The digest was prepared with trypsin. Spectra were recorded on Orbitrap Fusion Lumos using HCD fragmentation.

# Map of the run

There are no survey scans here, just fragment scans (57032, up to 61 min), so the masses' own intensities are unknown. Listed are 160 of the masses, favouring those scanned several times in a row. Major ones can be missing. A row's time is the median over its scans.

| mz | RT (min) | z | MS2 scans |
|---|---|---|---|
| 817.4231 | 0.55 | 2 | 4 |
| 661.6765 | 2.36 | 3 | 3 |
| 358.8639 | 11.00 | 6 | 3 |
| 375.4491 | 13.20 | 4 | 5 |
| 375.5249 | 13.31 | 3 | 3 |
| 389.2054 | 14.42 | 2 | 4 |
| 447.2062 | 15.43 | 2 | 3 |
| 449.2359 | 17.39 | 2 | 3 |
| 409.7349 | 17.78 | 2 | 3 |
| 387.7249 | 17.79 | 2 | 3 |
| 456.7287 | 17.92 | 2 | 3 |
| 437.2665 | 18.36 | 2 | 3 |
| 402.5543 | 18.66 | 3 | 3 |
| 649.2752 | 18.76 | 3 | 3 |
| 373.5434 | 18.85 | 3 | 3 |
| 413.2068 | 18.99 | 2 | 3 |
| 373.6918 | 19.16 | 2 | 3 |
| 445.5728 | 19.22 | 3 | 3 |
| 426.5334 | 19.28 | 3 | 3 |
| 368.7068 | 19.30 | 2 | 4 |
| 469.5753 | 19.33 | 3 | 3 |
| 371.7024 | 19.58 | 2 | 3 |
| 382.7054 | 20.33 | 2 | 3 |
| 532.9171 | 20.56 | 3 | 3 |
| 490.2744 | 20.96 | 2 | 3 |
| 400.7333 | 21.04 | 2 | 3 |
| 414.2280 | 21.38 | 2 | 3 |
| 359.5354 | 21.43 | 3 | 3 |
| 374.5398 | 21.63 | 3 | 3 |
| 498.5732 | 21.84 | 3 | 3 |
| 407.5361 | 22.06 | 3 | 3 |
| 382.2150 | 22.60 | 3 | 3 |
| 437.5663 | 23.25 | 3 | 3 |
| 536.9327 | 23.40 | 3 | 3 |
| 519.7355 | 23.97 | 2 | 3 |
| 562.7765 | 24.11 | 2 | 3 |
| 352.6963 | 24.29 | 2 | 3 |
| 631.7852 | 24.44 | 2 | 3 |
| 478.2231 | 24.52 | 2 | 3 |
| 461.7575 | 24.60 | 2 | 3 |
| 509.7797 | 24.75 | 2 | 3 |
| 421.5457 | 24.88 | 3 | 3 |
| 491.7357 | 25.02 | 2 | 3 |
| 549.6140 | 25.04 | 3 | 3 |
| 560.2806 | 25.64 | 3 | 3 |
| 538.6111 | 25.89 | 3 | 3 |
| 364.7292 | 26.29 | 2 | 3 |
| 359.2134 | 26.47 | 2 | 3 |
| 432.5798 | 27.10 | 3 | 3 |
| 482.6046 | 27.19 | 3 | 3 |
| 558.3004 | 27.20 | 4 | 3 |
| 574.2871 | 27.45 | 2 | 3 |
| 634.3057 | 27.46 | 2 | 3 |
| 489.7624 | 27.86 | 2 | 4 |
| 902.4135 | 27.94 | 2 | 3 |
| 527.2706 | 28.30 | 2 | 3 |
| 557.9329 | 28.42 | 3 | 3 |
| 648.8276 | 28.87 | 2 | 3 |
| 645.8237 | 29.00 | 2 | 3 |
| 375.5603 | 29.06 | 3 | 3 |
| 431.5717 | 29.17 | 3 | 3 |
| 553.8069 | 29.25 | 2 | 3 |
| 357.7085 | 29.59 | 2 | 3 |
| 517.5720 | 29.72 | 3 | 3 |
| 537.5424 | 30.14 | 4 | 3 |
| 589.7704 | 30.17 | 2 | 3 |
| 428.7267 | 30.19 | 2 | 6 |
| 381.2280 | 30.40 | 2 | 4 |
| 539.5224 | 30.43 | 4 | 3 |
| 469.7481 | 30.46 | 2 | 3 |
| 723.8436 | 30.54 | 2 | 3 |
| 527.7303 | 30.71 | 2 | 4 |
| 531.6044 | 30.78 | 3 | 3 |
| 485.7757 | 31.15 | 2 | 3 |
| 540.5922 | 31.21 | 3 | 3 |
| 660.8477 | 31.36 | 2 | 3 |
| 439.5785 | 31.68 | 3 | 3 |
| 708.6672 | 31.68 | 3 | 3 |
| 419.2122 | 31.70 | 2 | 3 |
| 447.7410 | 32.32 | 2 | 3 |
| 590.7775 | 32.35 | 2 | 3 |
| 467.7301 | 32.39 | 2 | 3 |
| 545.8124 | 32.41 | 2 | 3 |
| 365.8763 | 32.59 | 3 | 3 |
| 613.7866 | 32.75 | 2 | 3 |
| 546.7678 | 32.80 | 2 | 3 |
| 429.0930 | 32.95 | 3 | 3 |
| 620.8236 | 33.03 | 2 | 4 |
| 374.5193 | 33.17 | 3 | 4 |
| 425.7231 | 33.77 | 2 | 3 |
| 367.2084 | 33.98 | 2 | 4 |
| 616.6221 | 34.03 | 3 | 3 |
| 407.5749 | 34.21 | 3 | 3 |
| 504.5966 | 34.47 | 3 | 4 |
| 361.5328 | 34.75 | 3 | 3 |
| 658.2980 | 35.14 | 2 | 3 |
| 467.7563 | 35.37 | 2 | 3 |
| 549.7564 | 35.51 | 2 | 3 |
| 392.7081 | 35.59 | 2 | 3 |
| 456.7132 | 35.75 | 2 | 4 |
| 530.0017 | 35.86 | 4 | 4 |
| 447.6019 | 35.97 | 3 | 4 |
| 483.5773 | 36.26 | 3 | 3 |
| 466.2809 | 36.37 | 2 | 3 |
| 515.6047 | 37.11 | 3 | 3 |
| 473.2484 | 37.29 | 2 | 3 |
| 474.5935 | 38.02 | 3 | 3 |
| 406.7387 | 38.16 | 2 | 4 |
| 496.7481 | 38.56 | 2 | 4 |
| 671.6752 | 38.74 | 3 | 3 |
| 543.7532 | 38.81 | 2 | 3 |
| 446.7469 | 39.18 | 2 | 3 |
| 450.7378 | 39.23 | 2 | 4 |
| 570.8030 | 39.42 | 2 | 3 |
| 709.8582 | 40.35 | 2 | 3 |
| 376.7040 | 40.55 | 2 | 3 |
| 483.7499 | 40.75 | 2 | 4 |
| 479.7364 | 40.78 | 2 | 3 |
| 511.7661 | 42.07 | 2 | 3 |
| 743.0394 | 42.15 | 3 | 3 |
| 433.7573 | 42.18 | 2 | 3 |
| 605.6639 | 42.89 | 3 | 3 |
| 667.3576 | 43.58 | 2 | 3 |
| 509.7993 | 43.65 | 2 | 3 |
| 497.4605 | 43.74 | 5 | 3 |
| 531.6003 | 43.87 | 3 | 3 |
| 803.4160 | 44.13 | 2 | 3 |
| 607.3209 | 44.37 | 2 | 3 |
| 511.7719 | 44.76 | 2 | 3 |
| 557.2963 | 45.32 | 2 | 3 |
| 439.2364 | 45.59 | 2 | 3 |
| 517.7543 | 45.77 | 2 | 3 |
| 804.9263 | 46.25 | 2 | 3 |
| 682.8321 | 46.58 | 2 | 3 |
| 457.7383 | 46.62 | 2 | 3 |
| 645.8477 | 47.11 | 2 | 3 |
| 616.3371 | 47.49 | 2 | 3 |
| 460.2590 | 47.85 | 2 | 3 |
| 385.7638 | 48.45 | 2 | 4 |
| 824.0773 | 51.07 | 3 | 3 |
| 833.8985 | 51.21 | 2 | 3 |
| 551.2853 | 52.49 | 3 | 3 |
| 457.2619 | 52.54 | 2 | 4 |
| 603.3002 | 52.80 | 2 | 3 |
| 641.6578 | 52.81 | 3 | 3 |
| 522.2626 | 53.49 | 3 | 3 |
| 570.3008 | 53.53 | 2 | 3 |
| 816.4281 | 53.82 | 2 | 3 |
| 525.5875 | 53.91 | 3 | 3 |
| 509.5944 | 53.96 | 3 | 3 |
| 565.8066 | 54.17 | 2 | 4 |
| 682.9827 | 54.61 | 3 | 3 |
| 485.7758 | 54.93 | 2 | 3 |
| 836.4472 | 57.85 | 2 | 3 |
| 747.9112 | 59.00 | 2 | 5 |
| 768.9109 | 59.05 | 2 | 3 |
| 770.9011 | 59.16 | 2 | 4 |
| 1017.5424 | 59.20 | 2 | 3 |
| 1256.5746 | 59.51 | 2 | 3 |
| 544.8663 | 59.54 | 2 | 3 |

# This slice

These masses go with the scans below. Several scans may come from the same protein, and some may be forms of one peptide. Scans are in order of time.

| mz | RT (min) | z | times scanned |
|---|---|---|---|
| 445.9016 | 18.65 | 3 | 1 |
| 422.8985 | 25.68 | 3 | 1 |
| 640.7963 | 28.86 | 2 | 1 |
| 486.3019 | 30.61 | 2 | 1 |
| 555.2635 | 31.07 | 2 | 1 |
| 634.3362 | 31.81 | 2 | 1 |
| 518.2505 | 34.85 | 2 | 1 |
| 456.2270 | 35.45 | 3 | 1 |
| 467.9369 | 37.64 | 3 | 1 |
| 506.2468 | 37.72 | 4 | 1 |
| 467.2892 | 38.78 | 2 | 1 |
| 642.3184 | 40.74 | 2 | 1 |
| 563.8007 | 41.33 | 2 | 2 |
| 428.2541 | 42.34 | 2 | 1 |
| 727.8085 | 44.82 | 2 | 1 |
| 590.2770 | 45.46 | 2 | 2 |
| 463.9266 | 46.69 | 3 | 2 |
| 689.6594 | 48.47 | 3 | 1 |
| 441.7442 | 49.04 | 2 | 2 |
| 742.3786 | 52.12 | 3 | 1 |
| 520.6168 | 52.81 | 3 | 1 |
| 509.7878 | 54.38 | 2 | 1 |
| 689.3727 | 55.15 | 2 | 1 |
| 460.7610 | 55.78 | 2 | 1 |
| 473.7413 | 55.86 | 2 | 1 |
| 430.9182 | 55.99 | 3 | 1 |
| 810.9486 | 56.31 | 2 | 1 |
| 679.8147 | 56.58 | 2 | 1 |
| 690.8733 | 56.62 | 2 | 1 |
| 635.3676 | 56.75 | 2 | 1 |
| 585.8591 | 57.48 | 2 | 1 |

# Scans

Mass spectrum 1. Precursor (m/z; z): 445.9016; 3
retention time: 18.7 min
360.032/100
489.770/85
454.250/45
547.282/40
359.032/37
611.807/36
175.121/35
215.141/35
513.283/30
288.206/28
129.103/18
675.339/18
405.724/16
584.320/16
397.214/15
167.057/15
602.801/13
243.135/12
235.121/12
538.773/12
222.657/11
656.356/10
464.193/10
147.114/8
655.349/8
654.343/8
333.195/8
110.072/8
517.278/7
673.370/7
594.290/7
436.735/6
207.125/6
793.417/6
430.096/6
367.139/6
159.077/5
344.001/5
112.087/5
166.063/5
Sequence: LQ[Deamidated]DAPHNDLRR [very high]
Peak assignments:
  175.121 y1
  222.657 y3++
  673.370 y5
  405.724 y6++
  454.250 y7++
  489.770 y8++
  547.282 y9++
  611.807 y10++
  243.135 b2
  656.356 y5-NH3
  793.417 y6-NH3
  397.214 y6-NH3++
  538.773 y9-NH3++
  602.801 y10-H2O++
  215.141 a2
  207.125 internal PH-CO
  235.121 internal PH
  367.139 internal HND
  464.193 internal PHND
  110.072 imm(H)
  112.087 imm(R-NH3)

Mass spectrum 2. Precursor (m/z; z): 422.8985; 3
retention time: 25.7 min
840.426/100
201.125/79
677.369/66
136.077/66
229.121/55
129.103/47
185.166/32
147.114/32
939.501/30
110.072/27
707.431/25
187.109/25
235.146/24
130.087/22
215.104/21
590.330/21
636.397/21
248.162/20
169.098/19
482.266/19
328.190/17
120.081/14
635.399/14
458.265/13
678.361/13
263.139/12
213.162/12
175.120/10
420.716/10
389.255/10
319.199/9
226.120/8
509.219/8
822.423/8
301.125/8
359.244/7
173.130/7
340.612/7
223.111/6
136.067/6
Sequence: VDIVYSSNNKK [very high]
Peak assignments:
  147.114 y1
  389.255 y3
  677.369 y6
  840.426 y7
  420.716 y7++
  939.501 y8
  215.104 b2
  328.190 b3
  590.330 b5
  129.103 y1-H2O
  130.087 y1-NH3
  822.423 y7-H2O
  187.109 a2
  185.166 internal IV-CO
  201.125 internal DI-CO
  213.162 internal IV
  229.121 internal DI
  235.146 internal VY-CO
  263.139 internal VY
  136.077 imm(Y)

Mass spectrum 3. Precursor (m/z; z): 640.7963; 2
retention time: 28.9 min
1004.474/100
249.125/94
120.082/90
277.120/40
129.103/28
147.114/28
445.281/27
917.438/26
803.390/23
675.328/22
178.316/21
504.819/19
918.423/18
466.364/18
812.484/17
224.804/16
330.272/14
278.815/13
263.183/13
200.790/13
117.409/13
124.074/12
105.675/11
Sequence: FESNQDDNALK [very high]
Peak assignments:
  147.114 y1
  445.281 y4
  675.328 y6
  803.390 y7
  917.438 y8
  1004.474 y9
  277.120 b2
  129.103 y1-H2O
  249.125 a2
  120.082 imm(F)

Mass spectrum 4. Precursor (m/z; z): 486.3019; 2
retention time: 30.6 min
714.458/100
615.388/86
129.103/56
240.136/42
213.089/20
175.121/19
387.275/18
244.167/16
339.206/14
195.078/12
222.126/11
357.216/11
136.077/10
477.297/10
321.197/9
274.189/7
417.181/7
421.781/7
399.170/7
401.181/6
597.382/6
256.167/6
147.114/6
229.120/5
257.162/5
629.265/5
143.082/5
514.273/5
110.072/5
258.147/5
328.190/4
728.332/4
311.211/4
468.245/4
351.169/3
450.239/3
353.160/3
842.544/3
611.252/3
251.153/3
Sequence: EKVEVIVR [very high]
Peak assignments:
  175.121 y1
  274.189 y2
  387.275 y3
  615.388 y5
  714.458 y6
  842.544 y7
  421.781 y7++
  258.147 b2
  357.216 b3
  257.162 y2-NH3
  597.382 y5-H2O
  240.136 b2-H2O
  339.206 b3-H2O
  468.245 b4-H2O
  477.297 precursor-H2O++
  229.120 internal VE
  328.190 internal VEV

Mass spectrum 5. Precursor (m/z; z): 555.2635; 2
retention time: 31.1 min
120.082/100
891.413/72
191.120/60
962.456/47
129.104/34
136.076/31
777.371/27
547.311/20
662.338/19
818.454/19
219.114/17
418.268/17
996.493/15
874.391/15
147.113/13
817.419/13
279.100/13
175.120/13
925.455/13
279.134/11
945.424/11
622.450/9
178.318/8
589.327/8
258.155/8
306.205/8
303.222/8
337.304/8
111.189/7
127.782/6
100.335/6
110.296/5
Sequence: FANDDEGTLK [very high]
Peak assignments:
  147.113 y1
  418.268 y4
  547.311 y5
  662.338 y6
  777.371 y7
  891.413 y8
  962.456 y9
  219.114 b2
  129.104 y1-H2O
  874.391 y8-NH3
  945.424 y9-NH3
  191.120 a2
  120.082 imm(F)

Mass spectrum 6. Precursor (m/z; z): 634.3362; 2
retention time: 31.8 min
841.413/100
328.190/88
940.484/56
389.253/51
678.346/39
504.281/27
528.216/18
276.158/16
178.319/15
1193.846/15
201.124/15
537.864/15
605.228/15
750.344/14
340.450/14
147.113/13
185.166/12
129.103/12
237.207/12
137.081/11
Relative to scan 2, this peptide measures about 0.98 Da heavier. The peaks in common include that scan's b3, y1 and y3. Shifted by that mass: scan 2's y6 to 678.346, y7 to 841.413, y8 to 940.484.
Sequence: VDIVYSSN[Deamidated]NKK [high]
Peak assignments:
  147.113 y1
  389.253 y3
  504.281 y4
  678.346 y6
  841.413 y7
  940.484 y8
  328.190 b3
  129.103 y1-H2O

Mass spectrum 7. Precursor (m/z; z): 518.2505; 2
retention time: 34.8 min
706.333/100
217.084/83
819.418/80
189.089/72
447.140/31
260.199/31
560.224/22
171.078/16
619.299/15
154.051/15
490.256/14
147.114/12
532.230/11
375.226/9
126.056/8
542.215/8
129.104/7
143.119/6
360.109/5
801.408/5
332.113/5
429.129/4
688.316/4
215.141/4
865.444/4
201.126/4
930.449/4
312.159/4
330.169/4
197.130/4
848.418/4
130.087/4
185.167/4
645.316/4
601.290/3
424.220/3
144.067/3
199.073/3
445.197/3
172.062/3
Sequence: SEISEDDIK [very high]
Peak assignments:
  147.114 y1
  260.199 y2
  375.226 y3
  490.256 y4
  619.299 y5
  706.333 y6
  819.418 y7
  217.084 b2
  330.169 b3
  129.104 y1-H2O
  130.087 y1-NH3
  601.290 y5-H2O
  688.316 y6-H2O
  801.408 y7-H2O
  930.449 y8-H2O
  199.073 b2-H2O
  312.159 b3-H2O
  189.089 a2
  201.126 internal IS
  332.113 internal SED
  360.109 internal EDD
  445.197 internal ISED
  447.140 internal SEDD

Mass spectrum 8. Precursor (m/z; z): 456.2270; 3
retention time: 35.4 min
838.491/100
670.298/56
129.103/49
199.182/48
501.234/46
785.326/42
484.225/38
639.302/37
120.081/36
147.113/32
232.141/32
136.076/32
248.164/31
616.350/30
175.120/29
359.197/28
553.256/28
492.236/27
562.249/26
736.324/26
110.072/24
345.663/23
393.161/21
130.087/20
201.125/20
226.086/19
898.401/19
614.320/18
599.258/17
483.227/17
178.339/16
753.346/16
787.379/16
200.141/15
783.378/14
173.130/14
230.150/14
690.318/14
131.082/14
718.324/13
Sequence: KENELNFDETK [very high]
Peak assignments:
  147.113 y1
  248.164 y2
  492.236 y4
  639.302 y5
  753.346 y6
  501.234 b4
  614.320 b5
  129.103 y1-H2O
  130.087 y1-NH3
  359.197 y3-H2O
  736.324 y6-NH3
  483.227 b4-H2O
  230.150 a2
  120.081 imm(F)

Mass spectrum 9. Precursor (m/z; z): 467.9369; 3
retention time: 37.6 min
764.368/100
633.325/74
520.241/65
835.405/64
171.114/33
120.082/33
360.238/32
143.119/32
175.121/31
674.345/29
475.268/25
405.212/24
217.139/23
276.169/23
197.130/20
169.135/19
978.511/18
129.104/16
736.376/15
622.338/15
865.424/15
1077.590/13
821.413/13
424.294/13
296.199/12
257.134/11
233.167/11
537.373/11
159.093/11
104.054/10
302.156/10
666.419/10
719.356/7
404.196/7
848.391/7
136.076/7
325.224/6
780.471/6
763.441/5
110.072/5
Sequence: KPVVLENFN[Deamidated]GKR [very high]
Peak assignments:
  175.121 y1
  360.238 y3
  475.268 y4
  622.338 y5
  736.376 y6
  865.424 y7
  978.511 y8
  1077.590 y9
  325.224 b3
  424.294 b4
  537.373 b5
  666.419 b6
  780.471 b7
  719.356 y6-NH3
  848.391 y7-NH3
  763.441 b7-NH3
  296.199 internal PVV
  120.082 imm(F)

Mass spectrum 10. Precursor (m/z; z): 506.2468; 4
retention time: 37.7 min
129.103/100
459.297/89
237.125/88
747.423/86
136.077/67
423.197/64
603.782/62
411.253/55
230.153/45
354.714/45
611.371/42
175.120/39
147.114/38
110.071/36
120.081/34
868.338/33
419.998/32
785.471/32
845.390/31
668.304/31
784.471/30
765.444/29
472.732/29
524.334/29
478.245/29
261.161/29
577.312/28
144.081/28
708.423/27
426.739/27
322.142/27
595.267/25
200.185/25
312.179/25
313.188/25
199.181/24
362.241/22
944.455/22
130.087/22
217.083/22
Sequence: KTDESFHVFDENNPSKK [very high]
Peak assignments:
  147.114 y1
  362.241 y3
  459.297 y4
  230.153 b2
  845.390 b7
  423.197 b7++
  944.455 b8
  472.732 b8++
  603.782 b10++
  668.304 b11++
  129.103 y1-H2O
  130.087 y1-NH3
  595.267 b10-NH3++
  313.188 internal PSK
  110.071 imm(H)
  120.081 imm(F)

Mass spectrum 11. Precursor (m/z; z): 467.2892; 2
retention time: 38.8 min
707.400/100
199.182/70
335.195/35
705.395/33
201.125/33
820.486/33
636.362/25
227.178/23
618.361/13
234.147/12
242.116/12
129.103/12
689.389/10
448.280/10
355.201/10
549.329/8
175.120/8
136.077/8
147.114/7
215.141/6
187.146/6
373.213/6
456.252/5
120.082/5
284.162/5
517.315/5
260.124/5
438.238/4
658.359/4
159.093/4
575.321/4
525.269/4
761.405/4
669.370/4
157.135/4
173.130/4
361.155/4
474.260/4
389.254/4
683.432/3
Sequence: ILASTITSK [very high]
Peak assignments:
  147.114 y1
  234.147 y2
  335.195 y3
  448.280 y4
  549.329 y5
  636.362 y6
  707.400 y7
  820.486 y8
  227.178 b2
  129.103 y1-H2O
  689.389 y7-H2O
  199.182 a2
  187.146 internal TI-CO
  215.141 internal TI
  242.116 internal AST-H2O
  260.124 internal AST
  373.213 internal LAST

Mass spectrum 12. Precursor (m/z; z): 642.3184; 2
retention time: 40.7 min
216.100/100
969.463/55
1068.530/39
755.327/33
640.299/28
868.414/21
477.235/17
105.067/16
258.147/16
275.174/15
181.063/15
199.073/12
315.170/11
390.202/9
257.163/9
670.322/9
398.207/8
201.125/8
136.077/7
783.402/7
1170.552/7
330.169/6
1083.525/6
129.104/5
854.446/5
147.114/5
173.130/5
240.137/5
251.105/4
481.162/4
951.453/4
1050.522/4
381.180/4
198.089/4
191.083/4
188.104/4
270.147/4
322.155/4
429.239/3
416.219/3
Sequence: SQVTIDYSDQK [very high]
Peak assignments:
  147.114 y1
  275.174 y2
  390.202 y3
  477.235 y4
  640.299 y5
  755.327 y6
  868.414 y7
  969.463 y8
  1068.530 y9
  216.100 b2
  315.170 b3
  416.219 b4
  129.104 y1-H2O
  257.163 y2-H2O
  258.147 y2-NH3
  951.453 y8-H2O
  1050.522 y9-H2O
  198.089 b2-H2O
  199.073 b2-NH3
  398.207 b4-H2O
  188.104 a2
  173.130 internal VT-CO
  201.125 internal VT
  251.105 internal YS
  330.169 internal TID
  429.239 internal VTID
  481.162 internal DYSD
  136.077 imm(Y)

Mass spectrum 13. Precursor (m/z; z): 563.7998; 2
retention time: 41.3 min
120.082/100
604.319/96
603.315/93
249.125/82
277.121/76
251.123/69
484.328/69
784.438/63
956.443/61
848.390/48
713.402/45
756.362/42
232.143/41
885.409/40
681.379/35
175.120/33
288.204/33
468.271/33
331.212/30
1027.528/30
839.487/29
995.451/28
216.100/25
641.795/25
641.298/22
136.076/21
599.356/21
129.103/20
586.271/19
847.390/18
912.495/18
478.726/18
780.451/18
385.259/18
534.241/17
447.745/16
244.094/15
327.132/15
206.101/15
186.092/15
Sequence: VDQANDVRPL [very high]
Peak assignments:
  385.259 y3
  484.328 y4
  599.356 y5
  713.402 y6
  784.438 y7
  912.495 y8
  1027.528 y9
  447.745 y8-H2O++

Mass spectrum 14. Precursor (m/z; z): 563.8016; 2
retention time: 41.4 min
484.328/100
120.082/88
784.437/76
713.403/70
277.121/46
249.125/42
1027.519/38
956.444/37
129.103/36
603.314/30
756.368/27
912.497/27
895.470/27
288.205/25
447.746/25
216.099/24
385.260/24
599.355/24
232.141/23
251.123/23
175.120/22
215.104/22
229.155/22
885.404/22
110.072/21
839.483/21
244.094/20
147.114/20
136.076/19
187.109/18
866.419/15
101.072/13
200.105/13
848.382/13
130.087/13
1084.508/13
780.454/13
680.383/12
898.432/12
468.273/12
Same precursor as scan 13 and at about the same time. Shared peaks include scan 13's y3, y4, y5, y6, y7, y8 and y9.
Sequence: VDQANDVRPL [very high]
Peak assignments:
  229.155 y2
  385.260 y3
  484.328 y4
  599.355 y5
  713.403 y6
  784.437 y7
  912.497 y8
  1027.519 y9
  215.104 b2
  898.432 b8
  895.470 y8-NH3
  447.746 y8-H2O++
  187.109 a2
  200.105 internal QA
  216.099 internal DQ-CO
  244.094 internal DQ
  101.072 imm(Q)

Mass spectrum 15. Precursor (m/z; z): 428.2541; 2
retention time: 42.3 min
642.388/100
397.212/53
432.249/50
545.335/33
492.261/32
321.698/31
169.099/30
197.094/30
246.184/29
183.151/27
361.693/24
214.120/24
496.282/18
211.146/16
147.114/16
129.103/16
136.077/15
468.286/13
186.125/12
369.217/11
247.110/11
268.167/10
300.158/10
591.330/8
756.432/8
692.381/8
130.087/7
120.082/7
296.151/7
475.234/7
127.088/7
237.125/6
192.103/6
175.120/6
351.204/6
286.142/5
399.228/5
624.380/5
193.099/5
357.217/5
Sequence: VNPLGEVK [very high]
Peak assignments:
  147.114 y1
  246.184 y2
  432.249 y4
  545.335 y5
  642.388 y6
  321.698 y6++
  756.432 y7
  214.120 b2
  129.103 y1-H2O
  130.087 y1-NH3
  357.217 y3-H2O
  624.380 y6-H2O
  197.094 b2-NH3
  186.125 a2
  183.151 internal PL-CO
  211.146 internal PL
  268.167 internal PLG
  286.142 internal GEV
  300.158 internal LGE
  397.212 internal PLGE
  399.228 internal LGEV
  496.282 internal PLGEV

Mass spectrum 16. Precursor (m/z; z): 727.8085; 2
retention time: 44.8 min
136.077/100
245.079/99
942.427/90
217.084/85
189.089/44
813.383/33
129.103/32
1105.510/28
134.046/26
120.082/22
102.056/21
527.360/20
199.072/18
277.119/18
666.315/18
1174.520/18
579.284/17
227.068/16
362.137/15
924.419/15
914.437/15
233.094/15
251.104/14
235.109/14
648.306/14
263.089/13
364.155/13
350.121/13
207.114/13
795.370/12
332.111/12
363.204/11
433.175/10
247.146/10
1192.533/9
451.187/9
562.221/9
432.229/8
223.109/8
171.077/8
Sequence: KYASESFEYSED [very high]
Peak assignments:
  134.046 y1
  263.089 y2
  350.121 y3
  363.204 b3
  579.284 b5
  666.315 b6
  813.383 b7
  942.427 b8
  1105.510 b9
  1192.533 b10
  245.079 y2-H2O
  332.111 y3-H2O
  432.229 b4-H2O
  648.306 b6-H2O
  795.370 b7-H2O
  924.419 b8-H2O
  1174.520 b10-H2O
  914.437 a8
  189.089 internal SE-CO
  199.072 internal SE-H2O
  207.114 internal YA-CO
  217.084 internal SE
  223.109 internal YS-CO
  233.094 internal YS-H2O
  235.109 internal YA
  251.104 internal YS
  277.119 internal FE
  364.155 internal ESF
  451.187 internal YASE
  102.056 imm(E)
  120.082 imm(F)
  136.077 imm(Y)

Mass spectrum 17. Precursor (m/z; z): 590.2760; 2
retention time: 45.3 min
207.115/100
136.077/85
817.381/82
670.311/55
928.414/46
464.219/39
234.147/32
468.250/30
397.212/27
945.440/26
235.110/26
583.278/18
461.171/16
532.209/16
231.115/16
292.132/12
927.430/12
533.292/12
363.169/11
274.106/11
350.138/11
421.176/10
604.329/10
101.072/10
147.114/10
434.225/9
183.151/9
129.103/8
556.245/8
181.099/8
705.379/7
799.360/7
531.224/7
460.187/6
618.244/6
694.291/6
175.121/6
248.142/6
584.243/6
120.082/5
Sequence: AYQFSDAYSK [very high]
Peak assignments:
  147.114 y1
  234.147 y2
  397.212 y3
  468.250 y4
  583.278 y5
  670.311 y6
  817.381 y7
  945.440 y8
  235.110 b2
  363.169 b3
  129.103 y1-H2O
  927.430 y8-H2O
  928.414 y8-NH3
  464.219 y8-H2O++
  694.291 b6-H2O
  207.115 a2
  274.106 internal SDA
  292.132 internal YQ
  350.138 internal FSD
  421.176 internal FSDA
  101.072 imm(Q)
  120.082 imm(F)
  136.077 imm(Y)

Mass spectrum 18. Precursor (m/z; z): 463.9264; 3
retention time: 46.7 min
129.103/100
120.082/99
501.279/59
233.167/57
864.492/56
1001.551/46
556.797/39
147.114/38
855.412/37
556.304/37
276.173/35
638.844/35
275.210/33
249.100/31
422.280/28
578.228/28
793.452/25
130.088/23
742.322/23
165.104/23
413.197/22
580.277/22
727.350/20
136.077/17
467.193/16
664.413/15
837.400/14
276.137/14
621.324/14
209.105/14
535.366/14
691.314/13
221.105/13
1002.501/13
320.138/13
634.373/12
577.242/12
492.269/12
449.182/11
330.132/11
Sequence: LFQHAEEIFKK [very high]
Peak assignments:
  147.114 y1
  275.210 y2
  422.280 y3
  535.366 y4
  664.413 y5
  793.452 y6
  864.492 y7
  1001.551 y8
  501.279 y8++
  638.844 y10++
  855.412 b7
  129.103 y1-H2O
  130.088 y1-NH3
  492.269 y8-H2O++
  556.304 y9-H2O++
  556.797 y9-NH3++
  837.400 b7-H2O
  233.167 a2
  209.105 internal HA
  276.137 internal FQ
  276.173 internal FK
  330.132 internal AEE
  413.197 internal FQH
  467.193 internal HAEE
  120.082 imm(F)

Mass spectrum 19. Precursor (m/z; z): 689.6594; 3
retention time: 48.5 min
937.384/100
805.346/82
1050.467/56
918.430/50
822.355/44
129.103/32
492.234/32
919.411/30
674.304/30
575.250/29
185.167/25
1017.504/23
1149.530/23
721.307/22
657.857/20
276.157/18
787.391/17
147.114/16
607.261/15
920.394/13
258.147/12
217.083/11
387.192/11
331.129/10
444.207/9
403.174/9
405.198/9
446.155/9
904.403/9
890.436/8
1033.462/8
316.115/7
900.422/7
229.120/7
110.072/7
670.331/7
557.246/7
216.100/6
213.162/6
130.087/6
Sequence: TEKGEEMIVIDTNDSEEK [very high]
Peak assignments:
  147.114 y1
  276.157 y2
  405.198 y3
  492.234 y4
  607.261 y5
  721.307 y6
  822.355 y7
  937.384 y8
  1050.467 y9
  1149.530 y10
  674.304 b6
  805.346 b7
  403.174 b7++
  918.430 b8
  1017.504 b9
  129.103 y1-H2O
  130.087 y1-NH3
  258.147 y2-H2O
  387.192 y3-H2O
  900.422 b8-H2O
  890.436 a8
  185.167 internal IV-CO
  213.162 internal IV
  216.100 internal TN
  217.083 internal DT
  229.120 internal ID
  316.115 internal GEE
  331.129 internal DTN
  446.155 internal DTND

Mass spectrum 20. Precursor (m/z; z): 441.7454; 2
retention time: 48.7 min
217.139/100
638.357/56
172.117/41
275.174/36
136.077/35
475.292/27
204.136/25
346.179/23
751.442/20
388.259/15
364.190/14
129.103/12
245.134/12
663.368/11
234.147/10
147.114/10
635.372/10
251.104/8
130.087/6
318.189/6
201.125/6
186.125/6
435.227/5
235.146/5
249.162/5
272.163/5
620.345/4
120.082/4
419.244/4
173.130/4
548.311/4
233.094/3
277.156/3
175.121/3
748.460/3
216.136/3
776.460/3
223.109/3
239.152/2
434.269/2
Sequence: MLYSLAGK [very high]
Peak assignments:
  147.114 y1
  204.136 y2
  275.174 y3
  388.259 y4
  475.292 y5
  638.357 y6
  751.442 y7
  245.134 b2
  129.103 y1-H2O
  130.087 y1-NH3
  186.125 y2-H2O
  620.345 y6-H2O
  217.139 a2
  173.130 internal SL-CO
  201.125 internal SL
  223.109 internal YS-CO
  233.094 internal YS-H2O
  249.162 internal LY-CO
  251.104 internal YS
  272.163 internal SLA
  277.156 internal LY
  346.179 internal LYS-H2O
  364.190 internal LYS
  435.227 internal YSLA
  136.077 imm(Y)

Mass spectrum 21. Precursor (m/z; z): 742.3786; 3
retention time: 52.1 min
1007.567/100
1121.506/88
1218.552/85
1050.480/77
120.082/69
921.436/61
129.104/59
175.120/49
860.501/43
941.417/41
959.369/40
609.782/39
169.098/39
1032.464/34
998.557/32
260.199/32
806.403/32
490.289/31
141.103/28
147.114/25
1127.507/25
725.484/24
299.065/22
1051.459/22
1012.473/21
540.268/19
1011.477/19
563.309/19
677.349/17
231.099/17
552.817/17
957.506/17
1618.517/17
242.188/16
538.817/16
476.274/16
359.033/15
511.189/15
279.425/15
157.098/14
Sequence: LKDKVEFFPAEDENSTDIK [very high]
Peak assignments:
  147.114 y1
  260.199 y2
  476.274 y4
  563.309 y5
  677.349 y6
  806.403 y7
  921.436 y8
  1050.480 y9
  1121.506 y10
  1218.552 y11
  609.782 y11++
  242.188 b2
  860.501 b7
  1007.567 b8
  552.817 b9++
  129.104 y1-H2O
  1032.464 y9-H2O
  141.103 internal PA-CO
  169.098 internal PA
  120.082 imm(F)

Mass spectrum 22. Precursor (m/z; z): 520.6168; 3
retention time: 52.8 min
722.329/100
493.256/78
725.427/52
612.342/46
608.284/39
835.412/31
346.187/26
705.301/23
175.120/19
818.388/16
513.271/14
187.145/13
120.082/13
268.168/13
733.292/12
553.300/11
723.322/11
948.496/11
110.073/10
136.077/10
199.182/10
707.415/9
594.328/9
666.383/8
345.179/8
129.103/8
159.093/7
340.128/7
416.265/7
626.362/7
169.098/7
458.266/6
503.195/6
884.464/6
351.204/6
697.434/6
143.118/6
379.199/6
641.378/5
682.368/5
Sequence: SKEPAVLINDFGNR [very high]
Peak assignments:
  175.120 y1
  346.187 y3
  493.256 y4
  608.284 y5
  722.329 y6
  835.412 y7
  948.496 y8
  345.179 b3
  513.271 b5
  612.342 b6
  725.427 b7
  705.301 y6-NH3
  818.388 y7-NH3
  594.328 b6-H2O
  707.415 b7-H2O
  697.434 a7
  169.098 internal PA
  268.168 internal PAV
  120.082 imm(F)

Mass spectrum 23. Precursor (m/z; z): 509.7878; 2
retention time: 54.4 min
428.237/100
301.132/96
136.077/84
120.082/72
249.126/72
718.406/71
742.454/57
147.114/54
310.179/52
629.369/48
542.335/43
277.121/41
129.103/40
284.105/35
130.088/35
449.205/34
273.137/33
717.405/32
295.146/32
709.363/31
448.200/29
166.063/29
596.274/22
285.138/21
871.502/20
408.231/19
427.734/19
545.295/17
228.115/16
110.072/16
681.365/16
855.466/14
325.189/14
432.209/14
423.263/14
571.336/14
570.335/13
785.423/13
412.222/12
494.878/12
Sequence: FEISPNLAK [very high]
Peak assignments:
  147.114 y1
  542.335 y5
  629.369 y6
  742.454 y7
  871.502 y8
  277.121 b2
  129.103 y1-H2O
  130.088 y1-NH3
  249.126 a2
  325.189 internal PNL
  412.222 internal ISPN
  120.082 imm(F)

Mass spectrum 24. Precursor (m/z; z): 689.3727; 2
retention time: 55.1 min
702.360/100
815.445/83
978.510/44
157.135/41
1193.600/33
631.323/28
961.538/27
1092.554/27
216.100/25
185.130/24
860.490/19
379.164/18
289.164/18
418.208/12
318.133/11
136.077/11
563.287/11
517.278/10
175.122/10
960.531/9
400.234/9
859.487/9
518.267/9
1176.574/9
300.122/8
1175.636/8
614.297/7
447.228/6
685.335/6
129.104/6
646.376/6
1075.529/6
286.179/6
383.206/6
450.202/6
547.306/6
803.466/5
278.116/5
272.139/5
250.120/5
Sequence: AITNYIANVENR [high]
Peak assignments:
  175.122 y1
  289.164 y2
  418.208 y3
  517.278 y4
  631.323 y5
  702.360 y6
  815.445 y7
  978.510 y8
  1092.554 y9
  1193.600 y10
  185.130 b2
  286.179 b3
  563.287 b5
  960.531 b9
  272.139 y2-NH3
  614.297 y5-NH3
  685.335 y6-NH3
  1075.529 y9-NH3
  1176.574 y10-NH3
  157.135 a2
  216.100 internal TN
  250.120 internal NY-CO
  278.116 internal NY
  379.164 internal TNY
  136.077 imm(Y)

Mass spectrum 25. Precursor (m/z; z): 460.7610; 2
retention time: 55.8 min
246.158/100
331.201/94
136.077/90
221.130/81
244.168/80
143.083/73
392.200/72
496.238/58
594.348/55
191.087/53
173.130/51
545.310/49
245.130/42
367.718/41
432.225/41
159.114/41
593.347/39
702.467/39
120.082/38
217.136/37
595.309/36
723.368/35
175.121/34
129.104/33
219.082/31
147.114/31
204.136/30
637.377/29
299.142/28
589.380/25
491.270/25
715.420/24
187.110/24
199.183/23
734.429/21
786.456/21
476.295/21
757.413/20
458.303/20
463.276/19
Sequence: no reliable match

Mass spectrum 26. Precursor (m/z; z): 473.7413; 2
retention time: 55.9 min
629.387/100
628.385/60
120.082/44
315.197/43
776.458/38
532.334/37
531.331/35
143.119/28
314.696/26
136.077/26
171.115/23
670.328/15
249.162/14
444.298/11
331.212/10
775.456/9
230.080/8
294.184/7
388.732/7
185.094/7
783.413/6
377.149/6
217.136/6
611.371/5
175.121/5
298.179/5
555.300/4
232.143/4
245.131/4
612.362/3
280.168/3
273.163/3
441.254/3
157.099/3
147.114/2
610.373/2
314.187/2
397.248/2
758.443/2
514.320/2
Sequence: YIDNFFK [very high]
Peak assignments:
  147.114 y1
  294.184 y2
  441.254 y3
  555.300 y4
  670.328 y5
  783.413 y6
  249.162 a2
  120.082 imm(F)
  136.077 imm(Y)

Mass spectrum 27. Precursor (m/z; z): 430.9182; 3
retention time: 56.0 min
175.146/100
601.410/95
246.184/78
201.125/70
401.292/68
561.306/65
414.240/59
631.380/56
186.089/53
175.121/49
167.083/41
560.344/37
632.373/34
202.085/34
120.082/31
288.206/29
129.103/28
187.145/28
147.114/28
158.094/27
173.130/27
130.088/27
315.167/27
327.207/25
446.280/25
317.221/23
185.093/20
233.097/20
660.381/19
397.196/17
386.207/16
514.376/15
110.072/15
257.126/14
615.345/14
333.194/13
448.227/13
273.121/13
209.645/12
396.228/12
Sequence: KGFIDVASNLVK [high]
Peak assignments:
  147.114 y1
  246.184 y2
  560.344 y5
  631.380 y6
  333.194 b3
  446.280 b4
  561.306 b5
  660.381 b6
  129.103 y1-H2O
  130.088 y1-NH3
  414.240 y8-H2O++
  158.094 b3-H2O++
  273.121 internal ASN
  315.167 internal SNL
  327.207 internal NLV
  386.207 internal ASNL
  120.082 imm(F)

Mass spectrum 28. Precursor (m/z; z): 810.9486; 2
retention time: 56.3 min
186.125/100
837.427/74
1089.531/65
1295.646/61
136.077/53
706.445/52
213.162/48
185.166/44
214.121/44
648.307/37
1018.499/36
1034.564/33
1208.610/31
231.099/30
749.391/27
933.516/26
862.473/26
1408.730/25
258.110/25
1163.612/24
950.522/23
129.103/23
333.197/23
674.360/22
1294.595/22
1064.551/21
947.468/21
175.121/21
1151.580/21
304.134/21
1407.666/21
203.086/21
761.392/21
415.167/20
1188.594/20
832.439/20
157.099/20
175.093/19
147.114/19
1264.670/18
Sequence: VLLSGSNIYNSLNAR [very high]
Peak assignments:
  175.121 y1
  674.360 y6
  837.427 y7
  950.522 y8
  1064.551 y9
  1151.580 y10
  1208.610 y11
  1295.646 y12
  1408.730 y13
  761.392 y14++
  213.162 b2
  185.166 a2
  136.077 imm(Y)
Probable second peptide in the scan: VGEATETALTC[Carbamidomethyl]LVEK (2+), giving y1 147.114, b2 157.099, y6 749.391, y7 862.473, y8 933.516, y9 1034.564, y10 1163.612

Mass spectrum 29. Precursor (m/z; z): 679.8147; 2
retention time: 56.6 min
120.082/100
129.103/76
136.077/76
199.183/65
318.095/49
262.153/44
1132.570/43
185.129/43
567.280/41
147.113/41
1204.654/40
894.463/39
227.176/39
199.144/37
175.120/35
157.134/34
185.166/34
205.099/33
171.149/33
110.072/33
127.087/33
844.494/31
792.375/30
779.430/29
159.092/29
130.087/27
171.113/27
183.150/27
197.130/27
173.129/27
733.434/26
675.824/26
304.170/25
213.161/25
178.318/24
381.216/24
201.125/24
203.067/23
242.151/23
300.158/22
Sequence: SDDFDVIGEYAK [very high]
Peak assignments:
  147.113 y1
  381.216 y3
  567.280 y5
  779.430 y7
  894.463 y8
  203.067 b2
  318.095 b3
  129.103 y1-H2O
  130.087 y1-NH3
  201.125 y2-NH3
  300.158 internal IGE
  120.082 imm(F)
  136.077 imm(Y)

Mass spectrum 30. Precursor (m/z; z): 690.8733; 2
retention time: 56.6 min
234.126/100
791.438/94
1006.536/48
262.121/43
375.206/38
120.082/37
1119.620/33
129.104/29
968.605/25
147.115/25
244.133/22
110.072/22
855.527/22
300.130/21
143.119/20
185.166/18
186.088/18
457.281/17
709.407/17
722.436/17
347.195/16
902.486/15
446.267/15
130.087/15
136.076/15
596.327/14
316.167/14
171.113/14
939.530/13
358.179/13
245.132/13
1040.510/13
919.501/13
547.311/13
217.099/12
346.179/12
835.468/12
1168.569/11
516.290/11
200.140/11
Sequence: NFLSQPFTVAEK [high]
Peak assignments:
  147.115 y1
  347.195 y3
  446.267 y4
  547.311 y5
  791.438 y7
  919.501 y8
  1006.536 y9
  1119.620 y10
  262.121 b2
  375.206 b3
  129.104 y1-H2O
  130.087 y1-NH3
  358.179 b3-NH3
  234.126 a2
  143.119 internal VA-CO
  171.113 internal VA
  245.132 internal PF
  346.179 internal PFT
  516.290 internal PFTVA
  120.082 imm(F)

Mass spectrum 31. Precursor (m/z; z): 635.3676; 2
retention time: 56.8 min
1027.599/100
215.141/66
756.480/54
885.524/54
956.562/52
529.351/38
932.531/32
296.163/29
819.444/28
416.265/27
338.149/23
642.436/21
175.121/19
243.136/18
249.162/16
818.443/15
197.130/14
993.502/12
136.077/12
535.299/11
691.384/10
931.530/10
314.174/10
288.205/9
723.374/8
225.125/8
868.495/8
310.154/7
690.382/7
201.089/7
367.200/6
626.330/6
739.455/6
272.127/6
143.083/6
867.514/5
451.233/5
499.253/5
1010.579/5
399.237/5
Sequence: EIAAENLIQLR [very high]
Peak assignments:
  175.121 y1
  288.205 y2
  416.265 y3
  529.351 y4
  642.436 y5
  756.480 y6
  885.524 y7
  956.562 y8
  1027.599 y9
  243.136 b2
  314.174 b3
  399.237 y3-NH3
  739.455 y6-NH3
  867.514 y7-H2O
  868.495 y7-NH3
  1010.579 y9-NH3
  225.125 b2-H2O
  296.163 b3-H2O
  367.200 b4-H2O
  723.374 b7-H2O
  215.141 a2
  143.083 internal AA
  201.089 internal AE
  272.127 internal AAE

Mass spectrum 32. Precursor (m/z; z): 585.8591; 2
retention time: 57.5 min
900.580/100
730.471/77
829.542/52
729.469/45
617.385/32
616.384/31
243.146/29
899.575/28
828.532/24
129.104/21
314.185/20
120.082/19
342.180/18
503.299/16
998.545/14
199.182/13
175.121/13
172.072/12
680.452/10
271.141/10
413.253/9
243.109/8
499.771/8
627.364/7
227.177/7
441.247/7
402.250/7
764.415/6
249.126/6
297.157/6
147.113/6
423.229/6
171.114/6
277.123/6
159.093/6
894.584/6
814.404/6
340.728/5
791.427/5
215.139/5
Sequence: GGGVAVLLTNLR selected as M+1 [very high]
Peak assignments:
  175.121 y1
  402.250 y3
  503.299 y4
  616.384 y5
  729.469 y6
  828.532 y7
  899.575 y8
  172.072 b3
  271.141 b4
  342.180 b5
  441.247 b6
  243.146 a4
  314.185 a5
  413.253 a6
  617.385 y5 13C
  730.471 y6 13C
  829.542 y7 13C
  900.580 y8 13C

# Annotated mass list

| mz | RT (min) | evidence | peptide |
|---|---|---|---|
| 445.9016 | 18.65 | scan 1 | LQ[Deamidated]DAPHNDLRR |
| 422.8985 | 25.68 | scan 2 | VDIVYSSNNKK |
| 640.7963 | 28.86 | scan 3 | FESNQDDNALK |
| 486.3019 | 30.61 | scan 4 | EKVEVIVR |
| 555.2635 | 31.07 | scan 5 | FANDDEGTLK |
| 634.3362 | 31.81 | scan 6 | VDIVYSSN[Deamidated]NKK |
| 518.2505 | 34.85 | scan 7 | SEISEDDIK |
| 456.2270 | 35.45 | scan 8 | KENELNFDETK |
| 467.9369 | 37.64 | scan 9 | KPVVLENFN[Deamidated]GKR |
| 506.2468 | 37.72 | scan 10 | KTDESFHVFDENNPSKK |
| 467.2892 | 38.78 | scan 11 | ILASTITSK |
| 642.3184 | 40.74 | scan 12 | SQVTIDYSDQK |
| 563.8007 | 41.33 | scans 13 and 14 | VDQANDVRPL |
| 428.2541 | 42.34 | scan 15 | VNPLGEVK |
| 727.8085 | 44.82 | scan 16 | KYASESFEYSED |
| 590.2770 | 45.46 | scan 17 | AYQFSDAYSK |
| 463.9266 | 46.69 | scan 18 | LFQHAEEIFKK |
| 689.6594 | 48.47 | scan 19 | TEKGEEMIVIDTNDSEEK |
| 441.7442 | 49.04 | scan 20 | MLYSLAGK |
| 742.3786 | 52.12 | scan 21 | LKDKVEFFPAEDENSTDIK |
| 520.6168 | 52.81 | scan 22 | SKEPAVLINDFGNR |
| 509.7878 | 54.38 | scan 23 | FEISPNLAK |
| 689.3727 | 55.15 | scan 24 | AITNYIANVENR |
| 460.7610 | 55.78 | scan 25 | unassigned |
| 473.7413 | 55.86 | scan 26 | YIDNFFK |
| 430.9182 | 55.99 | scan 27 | KGFIDVASNLVK |
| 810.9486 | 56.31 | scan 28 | VLLSGSNIYNSLNAR |
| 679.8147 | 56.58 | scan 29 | SDDFDVIGEYAK |
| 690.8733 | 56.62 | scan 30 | NFLSQPFTVAEK |
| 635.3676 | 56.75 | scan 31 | EIAAENLIQLR |
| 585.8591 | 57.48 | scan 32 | GGGVAVLLTNLR selected as M+1 |